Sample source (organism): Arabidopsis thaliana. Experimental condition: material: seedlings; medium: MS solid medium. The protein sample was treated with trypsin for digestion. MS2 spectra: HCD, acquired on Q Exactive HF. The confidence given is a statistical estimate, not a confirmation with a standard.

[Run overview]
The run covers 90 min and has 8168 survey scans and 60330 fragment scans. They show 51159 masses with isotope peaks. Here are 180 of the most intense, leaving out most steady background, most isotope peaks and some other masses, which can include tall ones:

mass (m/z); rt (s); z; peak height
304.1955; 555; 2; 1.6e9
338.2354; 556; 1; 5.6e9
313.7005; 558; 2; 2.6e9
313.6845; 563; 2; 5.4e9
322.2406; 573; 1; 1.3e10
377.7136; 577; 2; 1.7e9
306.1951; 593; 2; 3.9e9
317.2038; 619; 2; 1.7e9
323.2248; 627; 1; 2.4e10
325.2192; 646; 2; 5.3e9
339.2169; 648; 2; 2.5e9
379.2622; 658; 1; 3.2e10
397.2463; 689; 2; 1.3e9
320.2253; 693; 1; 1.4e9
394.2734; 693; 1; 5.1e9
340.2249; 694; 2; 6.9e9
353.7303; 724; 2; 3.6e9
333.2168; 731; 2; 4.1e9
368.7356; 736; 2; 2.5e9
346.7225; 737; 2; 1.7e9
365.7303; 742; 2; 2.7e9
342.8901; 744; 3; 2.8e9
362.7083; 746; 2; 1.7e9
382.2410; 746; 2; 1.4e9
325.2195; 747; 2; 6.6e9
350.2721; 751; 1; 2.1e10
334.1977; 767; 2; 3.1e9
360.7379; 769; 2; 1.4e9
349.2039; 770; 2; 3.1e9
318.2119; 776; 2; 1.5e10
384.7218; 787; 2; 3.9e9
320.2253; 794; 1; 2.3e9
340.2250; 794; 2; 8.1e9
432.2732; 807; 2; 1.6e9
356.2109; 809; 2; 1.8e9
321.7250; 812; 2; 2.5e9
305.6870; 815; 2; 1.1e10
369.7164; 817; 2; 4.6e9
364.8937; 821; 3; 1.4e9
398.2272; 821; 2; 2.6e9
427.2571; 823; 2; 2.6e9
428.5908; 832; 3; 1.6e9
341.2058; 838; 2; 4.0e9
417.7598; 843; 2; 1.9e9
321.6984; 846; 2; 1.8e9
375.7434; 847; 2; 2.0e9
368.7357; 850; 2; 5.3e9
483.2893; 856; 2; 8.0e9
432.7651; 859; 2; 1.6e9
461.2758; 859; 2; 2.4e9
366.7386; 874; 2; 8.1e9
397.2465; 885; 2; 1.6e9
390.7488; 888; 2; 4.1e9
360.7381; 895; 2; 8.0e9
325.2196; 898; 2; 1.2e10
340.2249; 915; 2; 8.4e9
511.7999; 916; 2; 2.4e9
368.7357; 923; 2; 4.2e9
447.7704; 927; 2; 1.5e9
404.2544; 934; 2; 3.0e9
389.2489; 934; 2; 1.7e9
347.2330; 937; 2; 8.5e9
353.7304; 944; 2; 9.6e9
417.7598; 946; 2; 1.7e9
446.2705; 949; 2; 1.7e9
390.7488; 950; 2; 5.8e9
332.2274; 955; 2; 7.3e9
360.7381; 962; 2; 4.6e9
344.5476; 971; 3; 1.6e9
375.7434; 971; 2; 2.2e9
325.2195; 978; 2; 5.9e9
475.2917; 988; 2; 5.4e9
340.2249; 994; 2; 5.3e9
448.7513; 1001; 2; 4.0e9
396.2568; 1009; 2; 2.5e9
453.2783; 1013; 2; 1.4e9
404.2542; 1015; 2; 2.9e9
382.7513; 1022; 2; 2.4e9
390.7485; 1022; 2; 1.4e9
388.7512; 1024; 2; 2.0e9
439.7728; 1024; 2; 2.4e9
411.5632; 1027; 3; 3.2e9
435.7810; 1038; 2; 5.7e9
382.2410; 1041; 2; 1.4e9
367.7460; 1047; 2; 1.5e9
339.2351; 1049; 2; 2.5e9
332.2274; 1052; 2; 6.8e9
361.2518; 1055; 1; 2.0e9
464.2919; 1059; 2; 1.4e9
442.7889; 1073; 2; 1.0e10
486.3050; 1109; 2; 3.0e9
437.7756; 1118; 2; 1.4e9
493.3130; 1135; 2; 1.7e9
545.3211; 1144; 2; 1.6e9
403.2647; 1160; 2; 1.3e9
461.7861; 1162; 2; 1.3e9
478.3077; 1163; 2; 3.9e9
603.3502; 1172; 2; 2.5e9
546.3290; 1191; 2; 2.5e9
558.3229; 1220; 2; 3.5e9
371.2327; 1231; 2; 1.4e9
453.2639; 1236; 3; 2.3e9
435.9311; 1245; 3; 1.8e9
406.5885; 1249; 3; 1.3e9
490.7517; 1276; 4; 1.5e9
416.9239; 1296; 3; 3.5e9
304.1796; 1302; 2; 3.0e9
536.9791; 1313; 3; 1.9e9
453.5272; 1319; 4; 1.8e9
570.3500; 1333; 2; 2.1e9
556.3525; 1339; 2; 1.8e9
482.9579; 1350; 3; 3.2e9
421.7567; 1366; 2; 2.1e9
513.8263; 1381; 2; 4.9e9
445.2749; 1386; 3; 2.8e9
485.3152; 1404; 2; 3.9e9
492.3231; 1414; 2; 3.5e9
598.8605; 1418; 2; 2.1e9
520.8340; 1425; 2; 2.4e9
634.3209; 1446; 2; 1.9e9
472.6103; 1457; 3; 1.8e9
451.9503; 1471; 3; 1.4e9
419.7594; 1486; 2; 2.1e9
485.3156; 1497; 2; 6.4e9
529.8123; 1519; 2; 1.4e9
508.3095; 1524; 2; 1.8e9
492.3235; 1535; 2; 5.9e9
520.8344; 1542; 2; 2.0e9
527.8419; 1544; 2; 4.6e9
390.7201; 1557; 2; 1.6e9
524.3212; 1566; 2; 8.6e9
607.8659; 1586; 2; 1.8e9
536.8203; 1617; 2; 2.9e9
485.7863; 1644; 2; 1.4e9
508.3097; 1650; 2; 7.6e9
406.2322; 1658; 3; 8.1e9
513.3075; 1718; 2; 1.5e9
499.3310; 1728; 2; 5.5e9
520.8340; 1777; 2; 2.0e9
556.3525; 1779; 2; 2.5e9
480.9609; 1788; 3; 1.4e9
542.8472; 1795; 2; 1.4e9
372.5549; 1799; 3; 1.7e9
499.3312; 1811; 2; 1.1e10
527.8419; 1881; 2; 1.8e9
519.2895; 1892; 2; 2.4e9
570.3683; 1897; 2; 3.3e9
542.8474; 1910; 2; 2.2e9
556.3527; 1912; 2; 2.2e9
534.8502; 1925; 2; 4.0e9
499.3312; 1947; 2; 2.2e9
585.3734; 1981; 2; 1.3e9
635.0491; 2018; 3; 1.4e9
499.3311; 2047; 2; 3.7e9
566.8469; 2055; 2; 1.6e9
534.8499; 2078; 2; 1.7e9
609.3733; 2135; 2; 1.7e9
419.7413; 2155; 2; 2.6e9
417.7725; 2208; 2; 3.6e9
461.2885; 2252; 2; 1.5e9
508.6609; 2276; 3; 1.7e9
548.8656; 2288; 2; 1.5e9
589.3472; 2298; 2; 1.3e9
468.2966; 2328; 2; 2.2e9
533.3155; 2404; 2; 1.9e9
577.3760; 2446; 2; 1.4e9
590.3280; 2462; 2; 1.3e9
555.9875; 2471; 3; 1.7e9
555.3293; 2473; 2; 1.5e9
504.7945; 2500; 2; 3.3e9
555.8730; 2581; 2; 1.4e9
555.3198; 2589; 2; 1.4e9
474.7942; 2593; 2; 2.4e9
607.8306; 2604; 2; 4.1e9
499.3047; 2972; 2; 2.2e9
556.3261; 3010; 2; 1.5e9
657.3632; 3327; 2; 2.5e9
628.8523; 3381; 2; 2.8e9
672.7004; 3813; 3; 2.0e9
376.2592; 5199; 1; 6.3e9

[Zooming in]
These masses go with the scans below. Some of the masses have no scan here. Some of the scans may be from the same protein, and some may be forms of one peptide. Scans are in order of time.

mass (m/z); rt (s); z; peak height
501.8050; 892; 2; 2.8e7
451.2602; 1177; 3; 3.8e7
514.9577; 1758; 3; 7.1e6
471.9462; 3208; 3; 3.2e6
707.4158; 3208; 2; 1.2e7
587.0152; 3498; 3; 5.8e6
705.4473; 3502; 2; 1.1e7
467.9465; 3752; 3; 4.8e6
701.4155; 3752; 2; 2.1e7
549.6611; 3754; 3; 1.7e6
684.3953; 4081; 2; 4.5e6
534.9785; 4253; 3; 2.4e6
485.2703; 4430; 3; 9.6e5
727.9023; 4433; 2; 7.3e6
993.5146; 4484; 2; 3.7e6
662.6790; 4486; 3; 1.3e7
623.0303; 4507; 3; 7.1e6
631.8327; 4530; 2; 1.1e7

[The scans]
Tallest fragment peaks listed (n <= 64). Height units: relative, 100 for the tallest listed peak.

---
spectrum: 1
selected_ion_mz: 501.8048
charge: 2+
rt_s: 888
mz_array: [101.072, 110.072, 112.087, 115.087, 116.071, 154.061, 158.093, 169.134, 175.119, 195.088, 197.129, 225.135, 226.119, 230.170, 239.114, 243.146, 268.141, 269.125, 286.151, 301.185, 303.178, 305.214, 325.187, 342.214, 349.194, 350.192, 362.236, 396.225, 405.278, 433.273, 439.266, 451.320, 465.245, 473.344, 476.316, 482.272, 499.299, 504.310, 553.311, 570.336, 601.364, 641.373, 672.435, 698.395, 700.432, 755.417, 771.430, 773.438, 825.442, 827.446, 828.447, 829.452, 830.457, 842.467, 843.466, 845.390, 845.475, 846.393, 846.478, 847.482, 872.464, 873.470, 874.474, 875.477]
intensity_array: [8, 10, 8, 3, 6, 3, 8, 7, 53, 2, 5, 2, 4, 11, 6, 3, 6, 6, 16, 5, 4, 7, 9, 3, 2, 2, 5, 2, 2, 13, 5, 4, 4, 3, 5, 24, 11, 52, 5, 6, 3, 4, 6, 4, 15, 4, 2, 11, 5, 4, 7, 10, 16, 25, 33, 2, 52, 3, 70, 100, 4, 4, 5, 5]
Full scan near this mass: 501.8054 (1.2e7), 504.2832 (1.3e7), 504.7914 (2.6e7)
Peaks accounted for: y1 +R (175.119), y2 +Q (303.178), y4 +PV (499.299), y5 +A (570.336), y6 +A (641.373), b1 +(tmtpro)-G (362.236), b2 +A (433.273), b3 +A (504.310), b4 +P (601.364), b5 +V (700.432), y1-NH3 (158.093), y2-NH3 (286.151), y4-NH3 (482.272), y5-NH3 (553.311), a2 (405.278), a3 (476.316), a5 (672.435), PVQ internal (325.187), APVQ internal (396.225), immonium Q (101.072), immonium R-NH3 (112.087), intact tag (305.214)
Best hit: (tmtpro)-GAAPVQR
Assignment confidence: 99%
Source protein: Methionyl-tRNA formyltransferase, mitochondrial (AT9943_LOCUS4780, A0A7G2E588)

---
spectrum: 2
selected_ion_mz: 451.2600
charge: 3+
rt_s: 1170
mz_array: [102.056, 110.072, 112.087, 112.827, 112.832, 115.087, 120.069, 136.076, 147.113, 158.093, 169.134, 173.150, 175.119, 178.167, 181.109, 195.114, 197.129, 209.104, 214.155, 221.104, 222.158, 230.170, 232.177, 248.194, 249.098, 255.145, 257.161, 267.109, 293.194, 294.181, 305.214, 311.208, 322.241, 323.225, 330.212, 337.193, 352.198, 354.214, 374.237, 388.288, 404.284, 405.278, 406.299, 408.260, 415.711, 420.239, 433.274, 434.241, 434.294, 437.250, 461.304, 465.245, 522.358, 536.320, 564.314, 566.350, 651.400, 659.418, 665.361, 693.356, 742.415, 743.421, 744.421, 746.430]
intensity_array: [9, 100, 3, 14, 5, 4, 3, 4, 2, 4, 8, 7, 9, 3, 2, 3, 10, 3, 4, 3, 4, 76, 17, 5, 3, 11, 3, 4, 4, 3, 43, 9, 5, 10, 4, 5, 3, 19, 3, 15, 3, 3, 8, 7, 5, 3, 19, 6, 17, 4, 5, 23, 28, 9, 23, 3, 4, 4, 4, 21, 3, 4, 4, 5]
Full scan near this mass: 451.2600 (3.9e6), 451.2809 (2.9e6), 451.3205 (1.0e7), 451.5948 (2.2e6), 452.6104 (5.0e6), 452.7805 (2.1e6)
Peaks accounted for: y2 +AK(tmtpro) (522.358), y5++ +DMA (420.239), b2++ +(tmtpro)-HA (257.161), b5++ +DMA (415.711), y1-NH3 (434.294), y4-NH3++ (354.214), immonium H (110.072), intact tag (305.214)
Best hit: (tmtpro)-HADMAAK(tmtpro)
Assignment confidence: 30%
Also possible: anything else (70%)
Source protein: Abscisic-aldehyde oxidase (AAO3, Q7G9P4), if the peptide is right

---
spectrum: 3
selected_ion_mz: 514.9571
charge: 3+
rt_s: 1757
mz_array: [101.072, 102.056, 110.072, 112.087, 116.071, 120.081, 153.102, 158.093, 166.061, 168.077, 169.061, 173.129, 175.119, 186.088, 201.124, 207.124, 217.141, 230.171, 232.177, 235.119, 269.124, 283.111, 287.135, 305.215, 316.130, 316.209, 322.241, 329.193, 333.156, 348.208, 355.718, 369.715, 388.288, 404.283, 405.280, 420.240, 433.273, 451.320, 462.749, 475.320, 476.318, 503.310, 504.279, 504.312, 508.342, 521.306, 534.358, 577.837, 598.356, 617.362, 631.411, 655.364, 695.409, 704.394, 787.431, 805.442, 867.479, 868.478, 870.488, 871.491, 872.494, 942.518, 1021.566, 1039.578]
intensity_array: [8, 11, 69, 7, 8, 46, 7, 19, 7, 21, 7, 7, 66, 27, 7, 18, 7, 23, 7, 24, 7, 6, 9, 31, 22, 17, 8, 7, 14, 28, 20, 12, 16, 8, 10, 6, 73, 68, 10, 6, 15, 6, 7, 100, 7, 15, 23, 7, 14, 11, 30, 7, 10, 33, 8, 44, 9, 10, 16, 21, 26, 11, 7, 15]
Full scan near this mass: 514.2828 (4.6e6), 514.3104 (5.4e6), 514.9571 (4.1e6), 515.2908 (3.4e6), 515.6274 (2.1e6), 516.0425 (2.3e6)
Peaks accounted for: y1 +R (175.119), y4 +SIE (504.279), y5 +L (617.362), y6 +S (704.394), y7 +T (805.442), b1 +(tmtpro)-Q (433.273), b2 +A (504.312), b4++ +PH (369.715), b5++ +T (420.240), b7 +SL (1039.578), y1-NH3 (158.093), y2-NH3 (287.135), y7-H2O (787.431), y8-H2O++ (462.749), a1 (405.280), a2 (476.318), SL-CO internal (173.129), SL internal (201.124), PH-CO internal (207.124), PH internal (235.119), immonium Q (101.072), immonium E (102.056), immonium H (110.072), immonium R-NH3 (112.087), intact tag (305.215)
Best hit: (tmtpro)-QAPHTSLSIER
Assignment confidence: 99%
Source protein: Alpha/beta-Hydrolases superfamily protein (C24_LOCUS12314, A0A5S9XBD3)

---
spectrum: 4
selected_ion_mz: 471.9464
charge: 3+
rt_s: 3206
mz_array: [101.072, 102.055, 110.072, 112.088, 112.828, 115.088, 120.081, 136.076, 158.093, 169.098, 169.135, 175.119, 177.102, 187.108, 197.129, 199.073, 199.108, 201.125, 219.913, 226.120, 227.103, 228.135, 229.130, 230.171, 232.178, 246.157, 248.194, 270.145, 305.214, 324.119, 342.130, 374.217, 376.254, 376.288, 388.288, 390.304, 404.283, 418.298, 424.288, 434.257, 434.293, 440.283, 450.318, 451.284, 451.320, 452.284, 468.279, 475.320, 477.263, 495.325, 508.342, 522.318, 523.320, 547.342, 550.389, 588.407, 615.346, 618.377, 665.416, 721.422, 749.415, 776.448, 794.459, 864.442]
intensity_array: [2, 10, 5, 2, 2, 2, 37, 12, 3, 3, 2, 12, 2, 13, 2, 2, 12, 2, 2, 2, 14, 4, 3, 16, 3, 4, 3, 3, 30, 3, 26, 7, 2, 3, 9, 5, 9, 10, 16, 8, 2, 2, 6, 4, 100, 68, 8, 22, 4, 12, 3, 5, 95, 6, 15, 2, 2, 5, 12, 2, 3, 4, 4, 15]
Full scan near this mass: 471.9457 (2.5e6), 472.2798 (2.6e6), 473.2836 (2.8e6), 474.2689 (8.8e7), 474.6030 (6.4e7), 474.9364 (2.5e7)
Peaks accounted for: y1 +K(tmtpro) (451.320), y2 +V (550.389), y3 +D (665.416), y4 +E (794.459), b1 +(tmtpro)-F (452.284), b2 +A (523.320), b4 +PE (749.415), b5 +D (864.442), y1-NH3 (434.293), y4-H2O (776.448), a1 (424.288), a2 (495.325), a4 (721.422), AP internal (169.098), PE-CO internal (199.108), PE internal (227.103), PED-H2O internal (324.119), PED internal (342.130), immonium E (102.055), immonium F (120.081), intact tag (305.214)
Best hit: (tmtpro)-FAPEDVK(tmtpro)
Assignment confidence: 99%
Source protein: T21P5.25 protein (T21P5.25, Q9SRN7)

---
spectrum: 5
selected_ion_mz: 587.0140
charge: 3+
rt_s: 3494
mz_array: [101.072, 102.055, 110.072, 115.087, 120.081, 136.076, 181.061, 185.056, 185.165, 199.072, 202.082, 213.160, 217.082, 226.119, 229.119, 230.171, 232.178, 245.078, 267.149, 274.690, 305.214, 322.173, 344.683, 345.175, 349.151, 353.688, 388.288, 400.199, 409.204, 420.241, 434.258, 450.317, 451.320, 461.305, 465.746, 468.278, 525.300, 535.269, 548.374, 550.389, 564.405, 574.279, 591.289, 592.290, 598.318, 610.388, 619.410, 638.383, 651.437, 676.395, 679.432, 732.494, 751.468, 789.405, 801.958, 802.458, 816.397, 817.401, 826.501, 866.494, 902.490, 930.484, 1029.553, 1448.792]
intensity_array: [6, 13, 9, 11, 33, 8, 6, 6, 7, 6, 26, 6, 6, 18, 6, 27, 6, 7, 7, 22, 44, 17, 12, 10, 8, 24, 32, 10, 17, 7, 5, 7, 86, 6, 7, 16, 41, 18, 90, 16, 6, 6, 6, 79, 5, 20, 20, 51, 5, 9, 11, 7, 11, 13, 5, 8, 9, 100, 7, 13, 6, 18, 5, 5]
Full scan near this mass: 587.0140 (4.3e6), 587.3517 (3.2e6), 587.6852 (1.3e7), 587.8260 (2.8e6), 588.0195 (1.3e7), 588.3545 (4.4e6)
Peaks accounted for: y1 +K(tmtpro) (451.320), y2 +I (564.405), y3 +S (651.437), b7++ (598.318), immonium E (102.055), immonium F (120.081), intact tag (305.214)
Best hit: (tmtpro)-REEIEFSIK(tmtpro)
Assignment confidence: 30%
Also possible: anything else (70%)
Source protein: Flavonol 7-O-beta-glucosyltransferase UGT74F1 (UGT74F1, O22820) (or a close relative), if the peptide is right
Probable second peptide in the scan: (tmtpro)-DDGPQIVIAPK(tmtpro) [z=3] - b2 (535.269), y2 (548.374), b3 (592.290), y3 (619.410), y4 (732.494), b5 (817.401), b6 (930.484), b7 (1029.553)

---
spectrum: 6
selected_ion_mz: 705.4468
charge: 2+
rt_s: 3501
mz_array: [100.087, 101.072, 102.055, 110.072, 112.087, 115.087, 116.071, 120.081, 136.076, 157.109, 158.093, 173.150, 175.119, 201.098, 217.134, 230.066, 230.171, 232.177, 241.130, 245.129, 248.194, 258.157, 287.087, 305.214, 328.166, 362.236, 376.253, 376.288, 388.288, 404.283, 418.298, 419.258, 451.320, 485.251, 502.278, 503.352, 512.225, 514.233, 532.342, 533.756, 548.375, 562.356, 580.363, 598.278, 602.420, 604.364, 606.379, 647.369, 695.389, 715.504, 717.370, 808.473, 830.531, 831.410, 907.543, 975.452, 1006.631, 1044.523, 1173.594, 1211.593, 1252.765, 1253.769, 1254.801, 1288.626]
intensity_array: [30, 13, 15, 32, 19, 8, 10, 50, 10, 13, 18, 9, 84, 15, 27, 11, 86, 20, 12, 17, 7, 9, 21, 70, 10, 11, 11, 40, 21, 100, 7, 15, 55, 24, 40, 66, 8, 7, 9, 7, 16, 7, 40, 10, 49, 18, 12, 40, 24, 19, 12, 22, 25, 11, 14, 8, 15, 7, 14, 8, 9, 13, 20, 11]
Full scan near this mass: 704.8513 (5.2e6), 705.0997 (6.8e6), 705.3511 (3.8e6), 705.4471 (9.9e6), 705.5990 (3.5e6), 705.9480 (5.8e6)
Peaks accounted for: y1 +K(tmtpro) (451.320), y2 +E (580.363), y3 +D (695.389), y4 +L (808.473), y5 +V (907.543), b1 +(tmtpro)-V (404.283), b2 +V (503.352), b3 +V (602.420), b4 +L (715.504), b5 +D (830.531), y2-H2O (562.356), a1 (376.288), immonium E (102.055), intact tag (305.214)
Best hit: (tmtpro)-VVVLDEK(tmtpro)
Assignment confidence: 99%
Source protein: Methionyl-tRNA formyltransferase, mitochondrial (AT9943_LOCUS4780, A0A7G2E588)

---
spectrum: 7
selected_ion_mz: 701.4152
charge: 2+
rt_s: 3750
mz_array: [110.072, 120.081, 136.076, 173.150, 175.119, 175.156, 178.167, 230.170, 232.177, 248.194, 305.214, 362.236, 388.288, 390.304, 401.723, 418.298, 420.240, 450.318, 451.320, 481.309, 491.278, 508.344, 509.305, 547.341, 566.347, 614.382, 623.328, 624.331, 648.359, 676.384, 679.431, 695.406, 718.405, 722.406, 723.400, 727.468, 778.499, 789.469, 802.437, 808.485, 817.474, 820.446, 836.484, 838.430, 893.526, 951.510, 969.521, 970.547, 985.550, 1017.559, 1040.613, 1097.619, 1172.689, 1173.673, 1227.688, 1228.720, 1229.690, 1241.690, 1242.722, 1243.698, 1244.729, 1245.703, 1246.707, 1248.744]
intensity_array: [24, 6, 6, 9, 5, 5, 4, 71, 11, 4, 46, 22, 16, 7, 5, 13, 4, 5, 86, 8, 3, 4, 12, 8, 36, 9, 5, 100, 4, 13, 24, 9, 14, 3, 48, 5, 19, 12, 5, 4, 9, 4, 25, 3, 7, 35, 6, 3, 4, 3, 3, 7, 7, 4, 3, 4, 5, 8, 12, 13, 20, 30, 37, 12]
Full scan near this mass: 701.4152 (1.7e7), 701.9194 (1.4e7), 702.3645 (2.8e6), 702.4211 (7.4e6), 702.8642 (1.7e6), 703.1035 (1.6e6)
Peaks accounted for: y1 +K(tmtpro) (451.320), y2 +D (566.347), y3 +I (679.431), y4 +V (778.499), y5 +D (893.526), b1 +(tmtpro)-G (362.236), b2 +F (509.305), b3 +D (624.331), b4 +V (723.400), b5 +I (836.484), b6 +D (951.510), a2 (481.309), a4 (695.406), a5 (808.485), immonium F (120.081), intact tag (305.214)
Best hit: (tmtpro)-GFDVIDK(tmtpro)
Assignment confidence: 99%
Source protein: Peroxidase 37 (PER37, Q9LDN9) (or a close relative)

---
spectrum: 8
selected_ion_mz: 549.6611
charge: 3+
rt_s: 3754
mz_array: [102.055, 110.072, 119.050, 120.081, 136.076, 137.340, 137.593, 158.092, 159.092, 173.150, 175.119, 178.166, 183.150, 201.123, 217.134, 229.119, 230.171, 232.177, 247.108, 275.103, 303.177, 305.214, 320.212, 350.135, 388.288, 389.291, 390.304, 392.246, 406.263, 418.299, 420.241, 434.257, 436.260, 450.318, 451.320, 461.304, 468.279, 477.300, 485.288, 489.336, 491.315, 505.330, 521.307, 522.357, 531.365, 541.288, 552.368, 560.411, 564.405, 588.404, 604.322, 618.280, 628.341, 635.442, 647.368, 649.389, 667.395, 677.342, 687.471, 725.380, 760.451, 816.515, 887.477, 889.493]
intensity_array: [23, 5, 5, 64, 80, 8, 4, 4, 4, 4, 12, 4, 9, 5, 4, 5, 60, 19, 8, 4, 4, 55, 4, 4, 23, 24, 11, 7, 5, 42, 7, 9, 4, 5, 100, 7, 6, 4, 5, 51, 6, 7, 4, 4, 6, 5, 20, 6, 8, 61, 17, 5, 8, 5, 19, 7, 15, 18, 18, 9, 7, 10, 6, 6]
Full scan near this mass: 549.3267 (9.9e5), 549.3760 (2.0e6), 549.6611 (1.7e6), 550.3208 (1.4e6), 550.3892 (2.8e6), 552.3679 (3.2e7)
Peaks accounted for: y1 +K(tmtpro) (451.320), y2 +T (552.368), y3 +D (667.395), b1 +(tmtpro)-L (418.299), b2 +A (489.336), b3 +V (588.404), b4 +V (687.471), b5 +E (816.515), y3-H2O (649.389), a1 (390.304), a3 (560.411), VE-CO internal (201.123), VE internal (229.119), immonium E (102.055), immonium Y (136.076), intact tag (305.214)
Best hit: (tmtpro)-LAVVEYDTK(tmtpro) selected as M+1
Assignment confidence: 99%
Source protein: Abscisic-aldehyde oxidase (AAO3, Q7G9P4)

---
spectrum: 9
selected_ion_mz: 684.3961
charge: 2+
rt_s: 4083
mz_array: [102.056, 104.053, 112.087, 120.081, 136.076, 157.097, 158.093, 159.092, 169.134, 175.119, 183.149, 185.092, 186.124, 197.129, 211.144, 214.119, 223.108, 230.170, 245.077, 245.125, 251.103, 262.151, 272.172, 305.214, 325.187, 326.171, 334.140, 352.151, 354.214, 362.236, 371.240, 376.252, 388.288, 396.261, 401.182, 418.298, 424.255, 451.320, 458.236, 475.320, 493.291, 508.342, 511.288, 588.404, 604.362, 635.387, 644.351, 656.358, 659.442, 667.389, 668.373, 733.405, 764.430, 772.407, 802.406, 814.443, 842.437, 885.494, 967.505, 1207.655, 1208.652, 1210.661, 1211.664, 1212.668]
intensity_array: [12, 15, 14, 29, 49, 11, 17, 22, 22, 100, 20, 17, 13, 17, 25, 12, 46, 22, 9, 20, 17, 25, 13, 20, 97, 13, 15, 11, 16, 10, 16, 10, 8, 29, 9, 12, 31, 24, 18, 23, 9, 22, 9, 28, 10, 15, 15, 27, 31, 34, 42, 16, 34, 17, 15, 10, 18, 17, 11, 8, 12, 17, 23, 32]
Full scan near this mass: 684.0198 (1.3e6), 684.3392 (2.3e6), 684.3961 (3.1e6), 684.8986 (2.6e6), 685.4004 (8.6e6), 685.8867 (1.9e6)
Peaks accounted for: y1 +R (175.119), y5 (635.387), y6 +E (764.430), b1 +(tmtpro)-A (376.252), b3 +ID (604.362), b4 +E (733.405), b6 +YA (967.505), y1-NH3 (158.093), immonium E (102.056), immonium R-NH3 (112.087), immonium Y (136.076), intact tag (305.214)
Best hit: (tmtpro)-AIDEYAILR
Assignment confidence: 98%
Source protein: 26S proteasome non-ATPase regulatory subunit 1 homolog B (RPN2B, Q9MAT0)

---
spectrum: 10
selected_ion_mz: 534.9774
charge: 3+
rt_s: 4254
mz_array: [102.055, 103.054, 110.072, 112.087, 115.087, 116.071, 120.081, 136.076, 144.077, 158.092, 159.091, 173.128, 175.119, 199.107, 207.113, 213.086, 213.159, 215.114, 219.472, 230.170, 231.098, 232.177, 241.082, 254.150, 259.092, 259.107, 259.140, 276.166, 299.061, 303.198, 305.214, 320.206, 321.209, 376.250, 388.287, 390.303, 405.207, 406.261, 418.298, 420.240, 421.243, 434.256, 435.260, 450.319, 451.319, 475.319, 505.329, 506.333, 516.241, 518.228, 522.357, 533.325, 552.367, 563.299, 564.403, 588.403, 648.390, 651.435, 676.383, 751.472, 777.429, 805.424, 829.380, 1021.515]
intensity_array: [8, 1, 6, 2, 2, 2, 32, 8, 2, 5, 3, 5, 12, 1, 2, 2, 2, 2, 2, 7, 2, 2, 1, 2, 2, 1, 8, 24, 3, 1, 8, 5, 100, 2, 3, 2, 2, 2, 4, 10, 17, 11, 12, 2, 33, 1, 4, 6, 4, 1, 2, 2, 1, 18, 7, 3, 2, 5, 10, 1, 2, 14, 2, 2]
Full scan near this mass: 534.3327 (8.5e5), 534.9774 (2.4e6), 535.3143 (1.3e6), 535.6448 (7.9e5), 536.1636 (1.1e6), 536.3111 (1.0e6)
Peaks accounted for: y1 +K(tmtpro) (451.319), y2 +I (564.403), y3 +S (651.435), b1 +(tmtpro)-E (434.256), b2 +E (563.299), b3 +I (676.383), b4 +E (805.424), b6-H2O (1021.515), a1 (406.261), a3 (648.390), a4 (777.429), immonium E (102.055), immonium F (120.081), intact tag (305.214)
Best hit: (tmtpro)-EEIEFSIK(tmtpro)
Assignment confidence: 95%
Source protein: Flavonol 7-O-beta-glucosyltransferase UGT74F1 (UGT74F1, O22820) (or a close relative)

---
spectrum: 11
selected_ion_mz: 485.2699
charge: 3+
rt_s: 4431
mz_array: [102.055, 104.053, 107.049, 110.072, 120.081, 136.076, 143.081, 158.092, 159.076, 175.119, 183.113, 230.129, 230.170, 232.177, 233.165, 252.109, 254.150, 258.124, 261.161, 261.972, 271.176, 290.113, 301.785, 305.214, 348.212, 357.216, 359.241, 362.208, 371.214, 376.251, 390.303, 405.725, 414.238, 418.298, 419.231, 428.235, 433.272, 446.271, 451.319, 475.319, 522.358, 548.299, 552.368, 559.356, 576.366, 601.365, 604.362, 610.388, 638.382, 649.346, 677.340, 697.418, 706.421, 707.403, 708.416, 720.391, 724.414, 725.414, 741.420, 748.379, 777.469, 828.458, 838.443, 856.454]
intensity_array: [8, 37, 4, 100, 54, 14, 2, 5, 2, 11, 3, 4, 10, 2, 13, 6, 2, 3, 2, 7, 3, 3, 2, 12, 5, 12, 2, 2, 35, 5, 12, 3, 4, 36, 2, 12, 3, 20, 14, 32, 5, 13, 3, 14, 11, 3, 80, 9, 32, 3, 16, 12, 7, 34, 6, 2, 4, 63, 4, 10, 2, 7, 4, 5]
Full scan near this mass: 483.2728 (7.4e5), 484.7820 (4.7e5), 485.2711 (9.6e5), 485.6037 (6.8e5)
Peaks accounted for: y1 +R (175.119), y3 +AL (359.241), y4 +S (446.271), y5 +L (559.356), y6 +F (706.421), b1 +(tmtpro)-A (376.251), b2 +G (433.272), b3 +D (548.299), b4 +E (677.340), b5 +A (748.379), y1-NH3 (158.092), y2-NH3 (271.176), a4 (649.346), immonium E (102.055), immonium F (120.081), intact tag (305.214)
Best hit: (tmtpro)-AGDEAFLSALR
Assignment confidence: 99%
Source protein: Methionyl-tRNA formyltransferase, mitochondrial (AT9943_LOCUS4780, A0A7G2E588)

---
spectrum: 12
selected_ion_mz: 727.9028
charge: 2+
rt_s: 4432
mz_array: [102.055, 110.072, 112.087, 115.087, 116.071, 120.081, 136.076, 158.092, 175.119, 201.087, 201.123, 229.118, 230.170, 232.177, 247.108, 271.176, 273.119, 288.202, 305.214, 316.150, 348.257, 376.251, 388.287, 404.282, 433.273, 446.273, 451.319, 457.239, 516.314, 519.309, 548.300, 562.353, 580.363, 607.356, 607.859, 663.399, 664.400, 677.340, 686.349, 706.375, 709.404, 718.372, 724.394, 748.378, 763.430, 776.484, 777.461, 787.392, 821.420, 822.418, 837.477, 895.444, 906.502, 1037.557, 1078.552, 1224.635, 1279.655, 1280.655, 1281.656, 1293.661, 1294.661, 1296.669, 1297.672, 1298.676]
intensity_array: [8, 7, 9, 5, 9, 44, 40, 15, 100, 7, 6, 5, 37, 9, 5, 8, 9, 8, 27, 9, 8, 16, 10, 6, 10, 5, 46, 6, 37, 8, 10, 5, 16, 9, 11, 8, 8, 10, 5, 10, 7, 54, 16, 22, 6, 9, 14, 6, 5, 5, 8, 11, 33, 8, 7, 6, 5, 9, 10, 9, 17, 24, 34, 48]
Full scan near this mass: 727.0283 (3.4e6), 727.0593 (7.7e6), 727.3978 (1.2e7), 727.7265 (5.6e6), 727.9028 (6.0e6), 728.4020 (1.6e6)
Peaks accounted for: y1 +R (175.119), y2 +L (288.202), y4 +SA (446.273), y7 +AFL (777.461), y8 +E (906.502), y10 +GD (1078.552), b1 +(tmtpro)-A (376.251), b2 +G (433.273), b3 +D (548.300), b4 +E (677.340), b5 +A (748.378), b6 +F (895.444), y1-NH3 (158.092), y2-NH3 (271.176), a1 (348.257), immonium E (102.055), immonium R-NH3 (112.087), immonium F (120.081), intact tag (305.214)
Best hit: (tmtpro)-AGDEAFLSALR selected as M+1
Assignment confidence: 99%
Source protein: Methionyl-tRNA formyltransferase, mitochondrial (AT9943_LOCUS4780, A0A7G2E588)

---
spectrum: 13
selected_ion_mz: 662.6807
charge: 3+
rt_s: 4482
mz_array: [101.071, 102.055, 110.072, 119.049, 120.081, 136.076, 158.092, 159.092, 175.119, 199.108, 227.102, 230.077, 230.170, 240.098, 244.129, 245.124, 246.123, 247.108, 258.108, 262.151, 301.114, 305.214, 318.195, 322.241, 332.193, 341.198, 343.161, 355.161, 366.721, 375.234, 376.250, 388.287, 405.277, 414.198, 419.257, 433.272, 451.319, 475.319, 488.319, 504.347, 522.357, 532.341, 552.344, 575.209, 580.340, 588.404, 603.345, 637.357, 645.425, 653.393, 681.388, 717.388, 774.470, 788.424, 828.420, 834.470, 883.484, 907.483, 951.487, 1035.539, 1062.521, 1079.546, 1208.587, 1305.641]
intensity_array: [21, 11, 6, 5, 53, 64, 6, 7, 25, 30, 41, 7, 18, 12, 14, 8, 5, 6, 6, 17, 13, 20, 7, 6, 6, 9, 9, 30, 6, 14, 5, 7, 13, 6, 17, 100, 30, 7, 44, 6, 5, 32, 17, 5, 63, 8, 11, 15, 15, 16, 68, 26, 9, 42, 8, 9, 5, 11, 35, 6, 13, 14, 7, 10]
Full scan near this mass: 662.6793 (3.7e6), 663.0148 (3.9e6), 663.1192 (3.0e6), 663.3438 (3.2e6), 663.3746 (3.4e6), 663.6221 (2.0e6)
Peaks accounted for: y1 +R (175.119), y2 +S (262.151), y3 +I (375.234), y4 +L (488.319), y5 +D (603.345), y6 +N (717.388), y7 +A (788.424), y8 +Y (951.487), y9 +Q (1079.546), y10 +E (1208.587), y11 +P (1305.641), b1 +(tmtpro)-Q (433.272), b2 +F (580.340), b3 +T (681.388), b5 +PE (907.483), b6 +Q (1035.539), y1-NH3 (158.092), y2-NH3 (245.124), y9-NH3 (1062.521), a1 (405.277), a2 (552.344), a3 (653.393), TP internal (199.108), PE internal (227.102), ND internal (230.077), EQ-H2O internal (240.098), EQ internal (258.108), AND internal (301.114), NDL internal (343.161), PEQ internal (355.161), ANDL internal (414.198), immonium Q (101.071), immonium E (102.055), immonium F (120.081), immonium Y (136.076), intact tag (305.214)
Best hit: (tmtpro)-QFTPEQYANDLISR
Assignment confidence: 99%
Source protein: GDSL esterase/lipase At1g29670 (At1g29670, Q9C7N4)

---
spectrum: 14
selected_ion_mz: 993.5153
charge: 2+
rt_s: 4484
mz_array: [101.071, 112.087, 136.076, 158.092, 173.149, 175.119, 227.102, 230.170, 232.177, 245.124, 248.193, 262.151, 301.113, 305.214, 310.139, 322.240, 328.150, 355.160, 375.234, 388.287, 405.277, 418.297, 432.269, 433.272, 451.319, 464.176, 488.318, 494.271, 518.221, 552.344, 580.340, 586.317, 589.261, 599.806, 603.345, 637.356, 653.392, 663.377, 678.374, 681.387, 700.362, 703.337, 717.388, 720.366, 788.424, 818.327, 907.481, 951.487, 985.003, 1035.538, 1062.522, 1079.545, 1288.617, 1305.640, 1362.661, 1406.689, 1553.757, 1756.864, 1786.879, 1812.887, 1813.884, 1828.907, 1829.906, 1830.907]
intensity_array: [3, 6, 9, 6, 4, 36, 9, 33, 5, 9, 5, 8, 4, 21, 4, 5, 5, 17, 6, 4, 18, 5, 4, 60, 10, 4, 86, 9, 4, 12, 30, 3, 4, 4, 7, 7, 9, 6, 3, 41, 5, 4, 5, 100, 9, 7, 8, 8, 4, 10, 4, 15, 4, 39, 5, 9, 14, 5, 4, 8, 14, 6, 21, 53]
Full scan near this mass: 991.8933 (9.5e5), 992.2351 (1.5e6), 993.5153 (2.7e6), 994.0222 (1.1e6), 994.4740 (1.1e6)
The same neutral mass as scan 13, in a different charge state and at about the same time. The peaks in common include scan 13's y3, y4, y5, y6, y7, y8, y9 and y11.
Peaks accounted for: y1 +R (175.119), y2 +S (262.151), y3 +I (375.234), y4 +L (488.318), y5 +D (603.345), y6 +N (717.388), y7 +A (788.424), y8 +Y (951.487), y9 +Q (1079.545), y11 +PE (1305.640), y12 +T (1406.689), y13 +F (1553.757), b1 +(tmtpro)-Q (433.272), b2 +F (580.340), b3 +T (681.387), b5 +PE (907.481), b6 +Q (1035.538), y1-NH3 (158.092), y2-NH3 (245.124), y5-NH3 (586.317), y6-NH3 (700.362), y9-NH3 (1062.522), y11-NH3 (1288.617), b3-H2O (663.377), a1 (405.277), a2 (552.344), a3 (653.392), p-NH3++ (985.003), PE internal (227.102), AND internal (301.113), TPE-H2O internal (310.139), TPE internal (328.150), PEQ internal (355.160), YAND internal (464.176), PEQY internal (518.221), PEQYA internal (589.261), immonium Q (101.071), immonium R-NH3 (112.087), immonium Y (136.076), intact tag (305.214)
Best hit: (tmtpro)-QFTPEQYANDLISR
Assignment confidence: 99%
Source protein: GDSL esterase/lipase At1g29670 (At1g29670, Q9C7N4)

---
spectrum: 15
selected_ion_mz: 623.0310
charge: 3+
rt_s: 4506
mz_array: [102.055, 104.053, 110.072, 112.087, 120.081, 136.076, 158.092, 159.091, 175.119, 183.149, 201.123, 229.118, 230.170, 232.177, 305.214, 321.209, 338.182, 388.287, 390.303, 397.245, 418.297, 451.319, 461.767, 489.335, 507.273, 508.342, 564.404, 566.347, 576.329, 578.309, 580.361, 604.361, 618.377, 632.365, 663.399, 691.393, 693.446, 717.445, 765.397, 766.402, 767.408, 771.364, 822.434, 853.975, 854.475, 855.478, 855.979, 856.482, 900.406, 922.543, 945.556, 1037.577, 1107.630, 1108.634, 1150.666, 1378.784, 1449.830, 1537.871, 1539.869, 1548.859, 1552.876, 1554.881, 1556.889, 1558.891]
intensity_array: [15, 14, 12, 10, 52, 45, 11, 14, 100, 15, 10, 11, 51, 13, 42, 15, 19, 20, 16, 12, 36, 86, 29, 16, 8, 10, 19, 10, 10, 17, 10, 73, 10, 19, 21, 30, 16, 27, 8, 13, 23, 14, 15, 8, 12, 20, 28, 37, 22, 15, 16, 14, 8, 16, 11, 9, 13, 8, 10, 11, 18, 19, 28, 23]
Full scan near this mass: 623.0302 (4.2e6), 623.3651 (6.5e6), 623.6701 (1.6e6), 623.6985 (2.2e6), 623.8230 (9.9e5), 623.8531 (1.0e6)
Peaks accounted for: y1 +R (175.119), y4++ +AK(tmtpro)D (397.245), y5++ +E (461.767), y8++ +LLD (632.365), b1 +(tmtpro)-L (418.297), b2 +A (489.335), b3 +D (604.361), b4 +L (717.445), b6 +LD (945.556), y1-NH3 (158.092), a1 (390.303), immonium E (102.055), immonium R-NH3 (112.087), intact tag (305.214)
Best hit: (tmtpro)-LADLLDEAK(tmtpro)DR
Assignment confidence: 99%
Source protein: Methionyl-tRNA formyltransferase, mitochondrial (AT9943_LOCUS4780, A0A7G2E588)

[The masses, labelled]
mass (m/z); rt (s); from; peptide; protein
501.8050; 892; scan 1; (tmtpro)-GAAPVQR; Methionyl-tRNA formyltransferase, mitochondrial (A0A7G2E588)
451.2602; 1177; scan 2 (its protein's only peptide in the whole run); (tmtpro)-HADMAAK(tmtpro) (only a guess); AAO3, if the peptide is right (rests on one peptide)
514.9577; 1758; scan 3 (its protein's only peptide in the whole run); (tmtpro)-QAPHTSLSIER; Alpha/beta-Hydrolases superfamily protein (A0A5S9XBD3) (rests on one peptide)
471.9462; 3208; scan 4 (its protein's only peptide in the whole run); (tmtpro)-FAPEDVK(tmtpro); T21P5.25 (rests on one peptide)
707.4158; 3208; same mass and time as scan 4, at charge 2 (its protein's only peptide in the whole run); (tmtpro)-FAPEDVK(tmtpro); T21P5.25 (rests on one peptide)
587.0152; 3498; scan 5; (tmtpro)-REEIEFSIK(tmtpro) (only a guess); UGT74F1 (or a close relative), if the peptide is right
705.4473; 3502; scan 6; (tmtpro)-VVVLDEK(tmtpro); Methionyl-tRNA formyltransferase, mitochondrial (A0A7G2E588)
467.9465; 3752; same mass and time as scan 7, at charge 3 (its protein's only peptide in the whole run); (tmtpro)-GFDVIDK(tmtpro); PER37 (or a close relative) (rests on one peptide)
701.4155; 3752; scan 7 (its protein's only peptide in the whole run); (tmtpro)-GFDVIDK(tmtpro); PER37 (or a close relative) (rests on one peptide)
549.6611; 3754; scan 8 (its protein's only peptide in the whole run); (tmtpro)-LAVVEYDTK(tmtpro) selected as M+1; AAO3 (rests on one peptide)
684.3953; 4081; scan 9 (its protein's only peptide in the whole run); (tmtpro)-AIDEYAILR; RPN2B (rests on one peptide)
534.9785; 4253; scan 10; (tmtpro)-EEIEFSIK(tmtpro); UGT74F1 (or a close relative)
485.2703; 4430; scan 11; (tmtpro)-AGDEAFLSALR; Methionyl-tRNA formyltransferase, mitochondrial (A0A7G2E588)
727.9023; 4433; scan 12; (tmtpro)-AGDEAFLSALR selected as M+1; Methionyl-tRNA formyltransferase, mitochondrial (A0A7G2E588)
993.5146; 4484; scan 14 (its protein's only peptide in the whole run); (tmtpro)-QFTPEQYANDLISR; At1g29670 (rests on one peptide)
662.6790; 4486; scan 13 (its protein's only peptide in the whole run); (tmtpro)-QFTPEQYANDLISR; At1g29670 (rests on one peptide)
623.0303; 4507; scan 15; (tmtpro)-LADLLDEAK(tmtpro)DR; Methionyl-tRNA formyltransferase, mitochondrial (A0A7G2E588)
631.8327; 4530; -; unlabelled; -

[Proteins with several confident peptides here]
- Scans 1, 6, 11, 12 and 15: 4 peptides of Methionyl-tRNA formyltransferase, mitochondrial (AT9943_LOCUS4780, A0A7G2E588). These scans cover residues 397-407, 703-713, 754-760 and 877-883 of its 960 residues.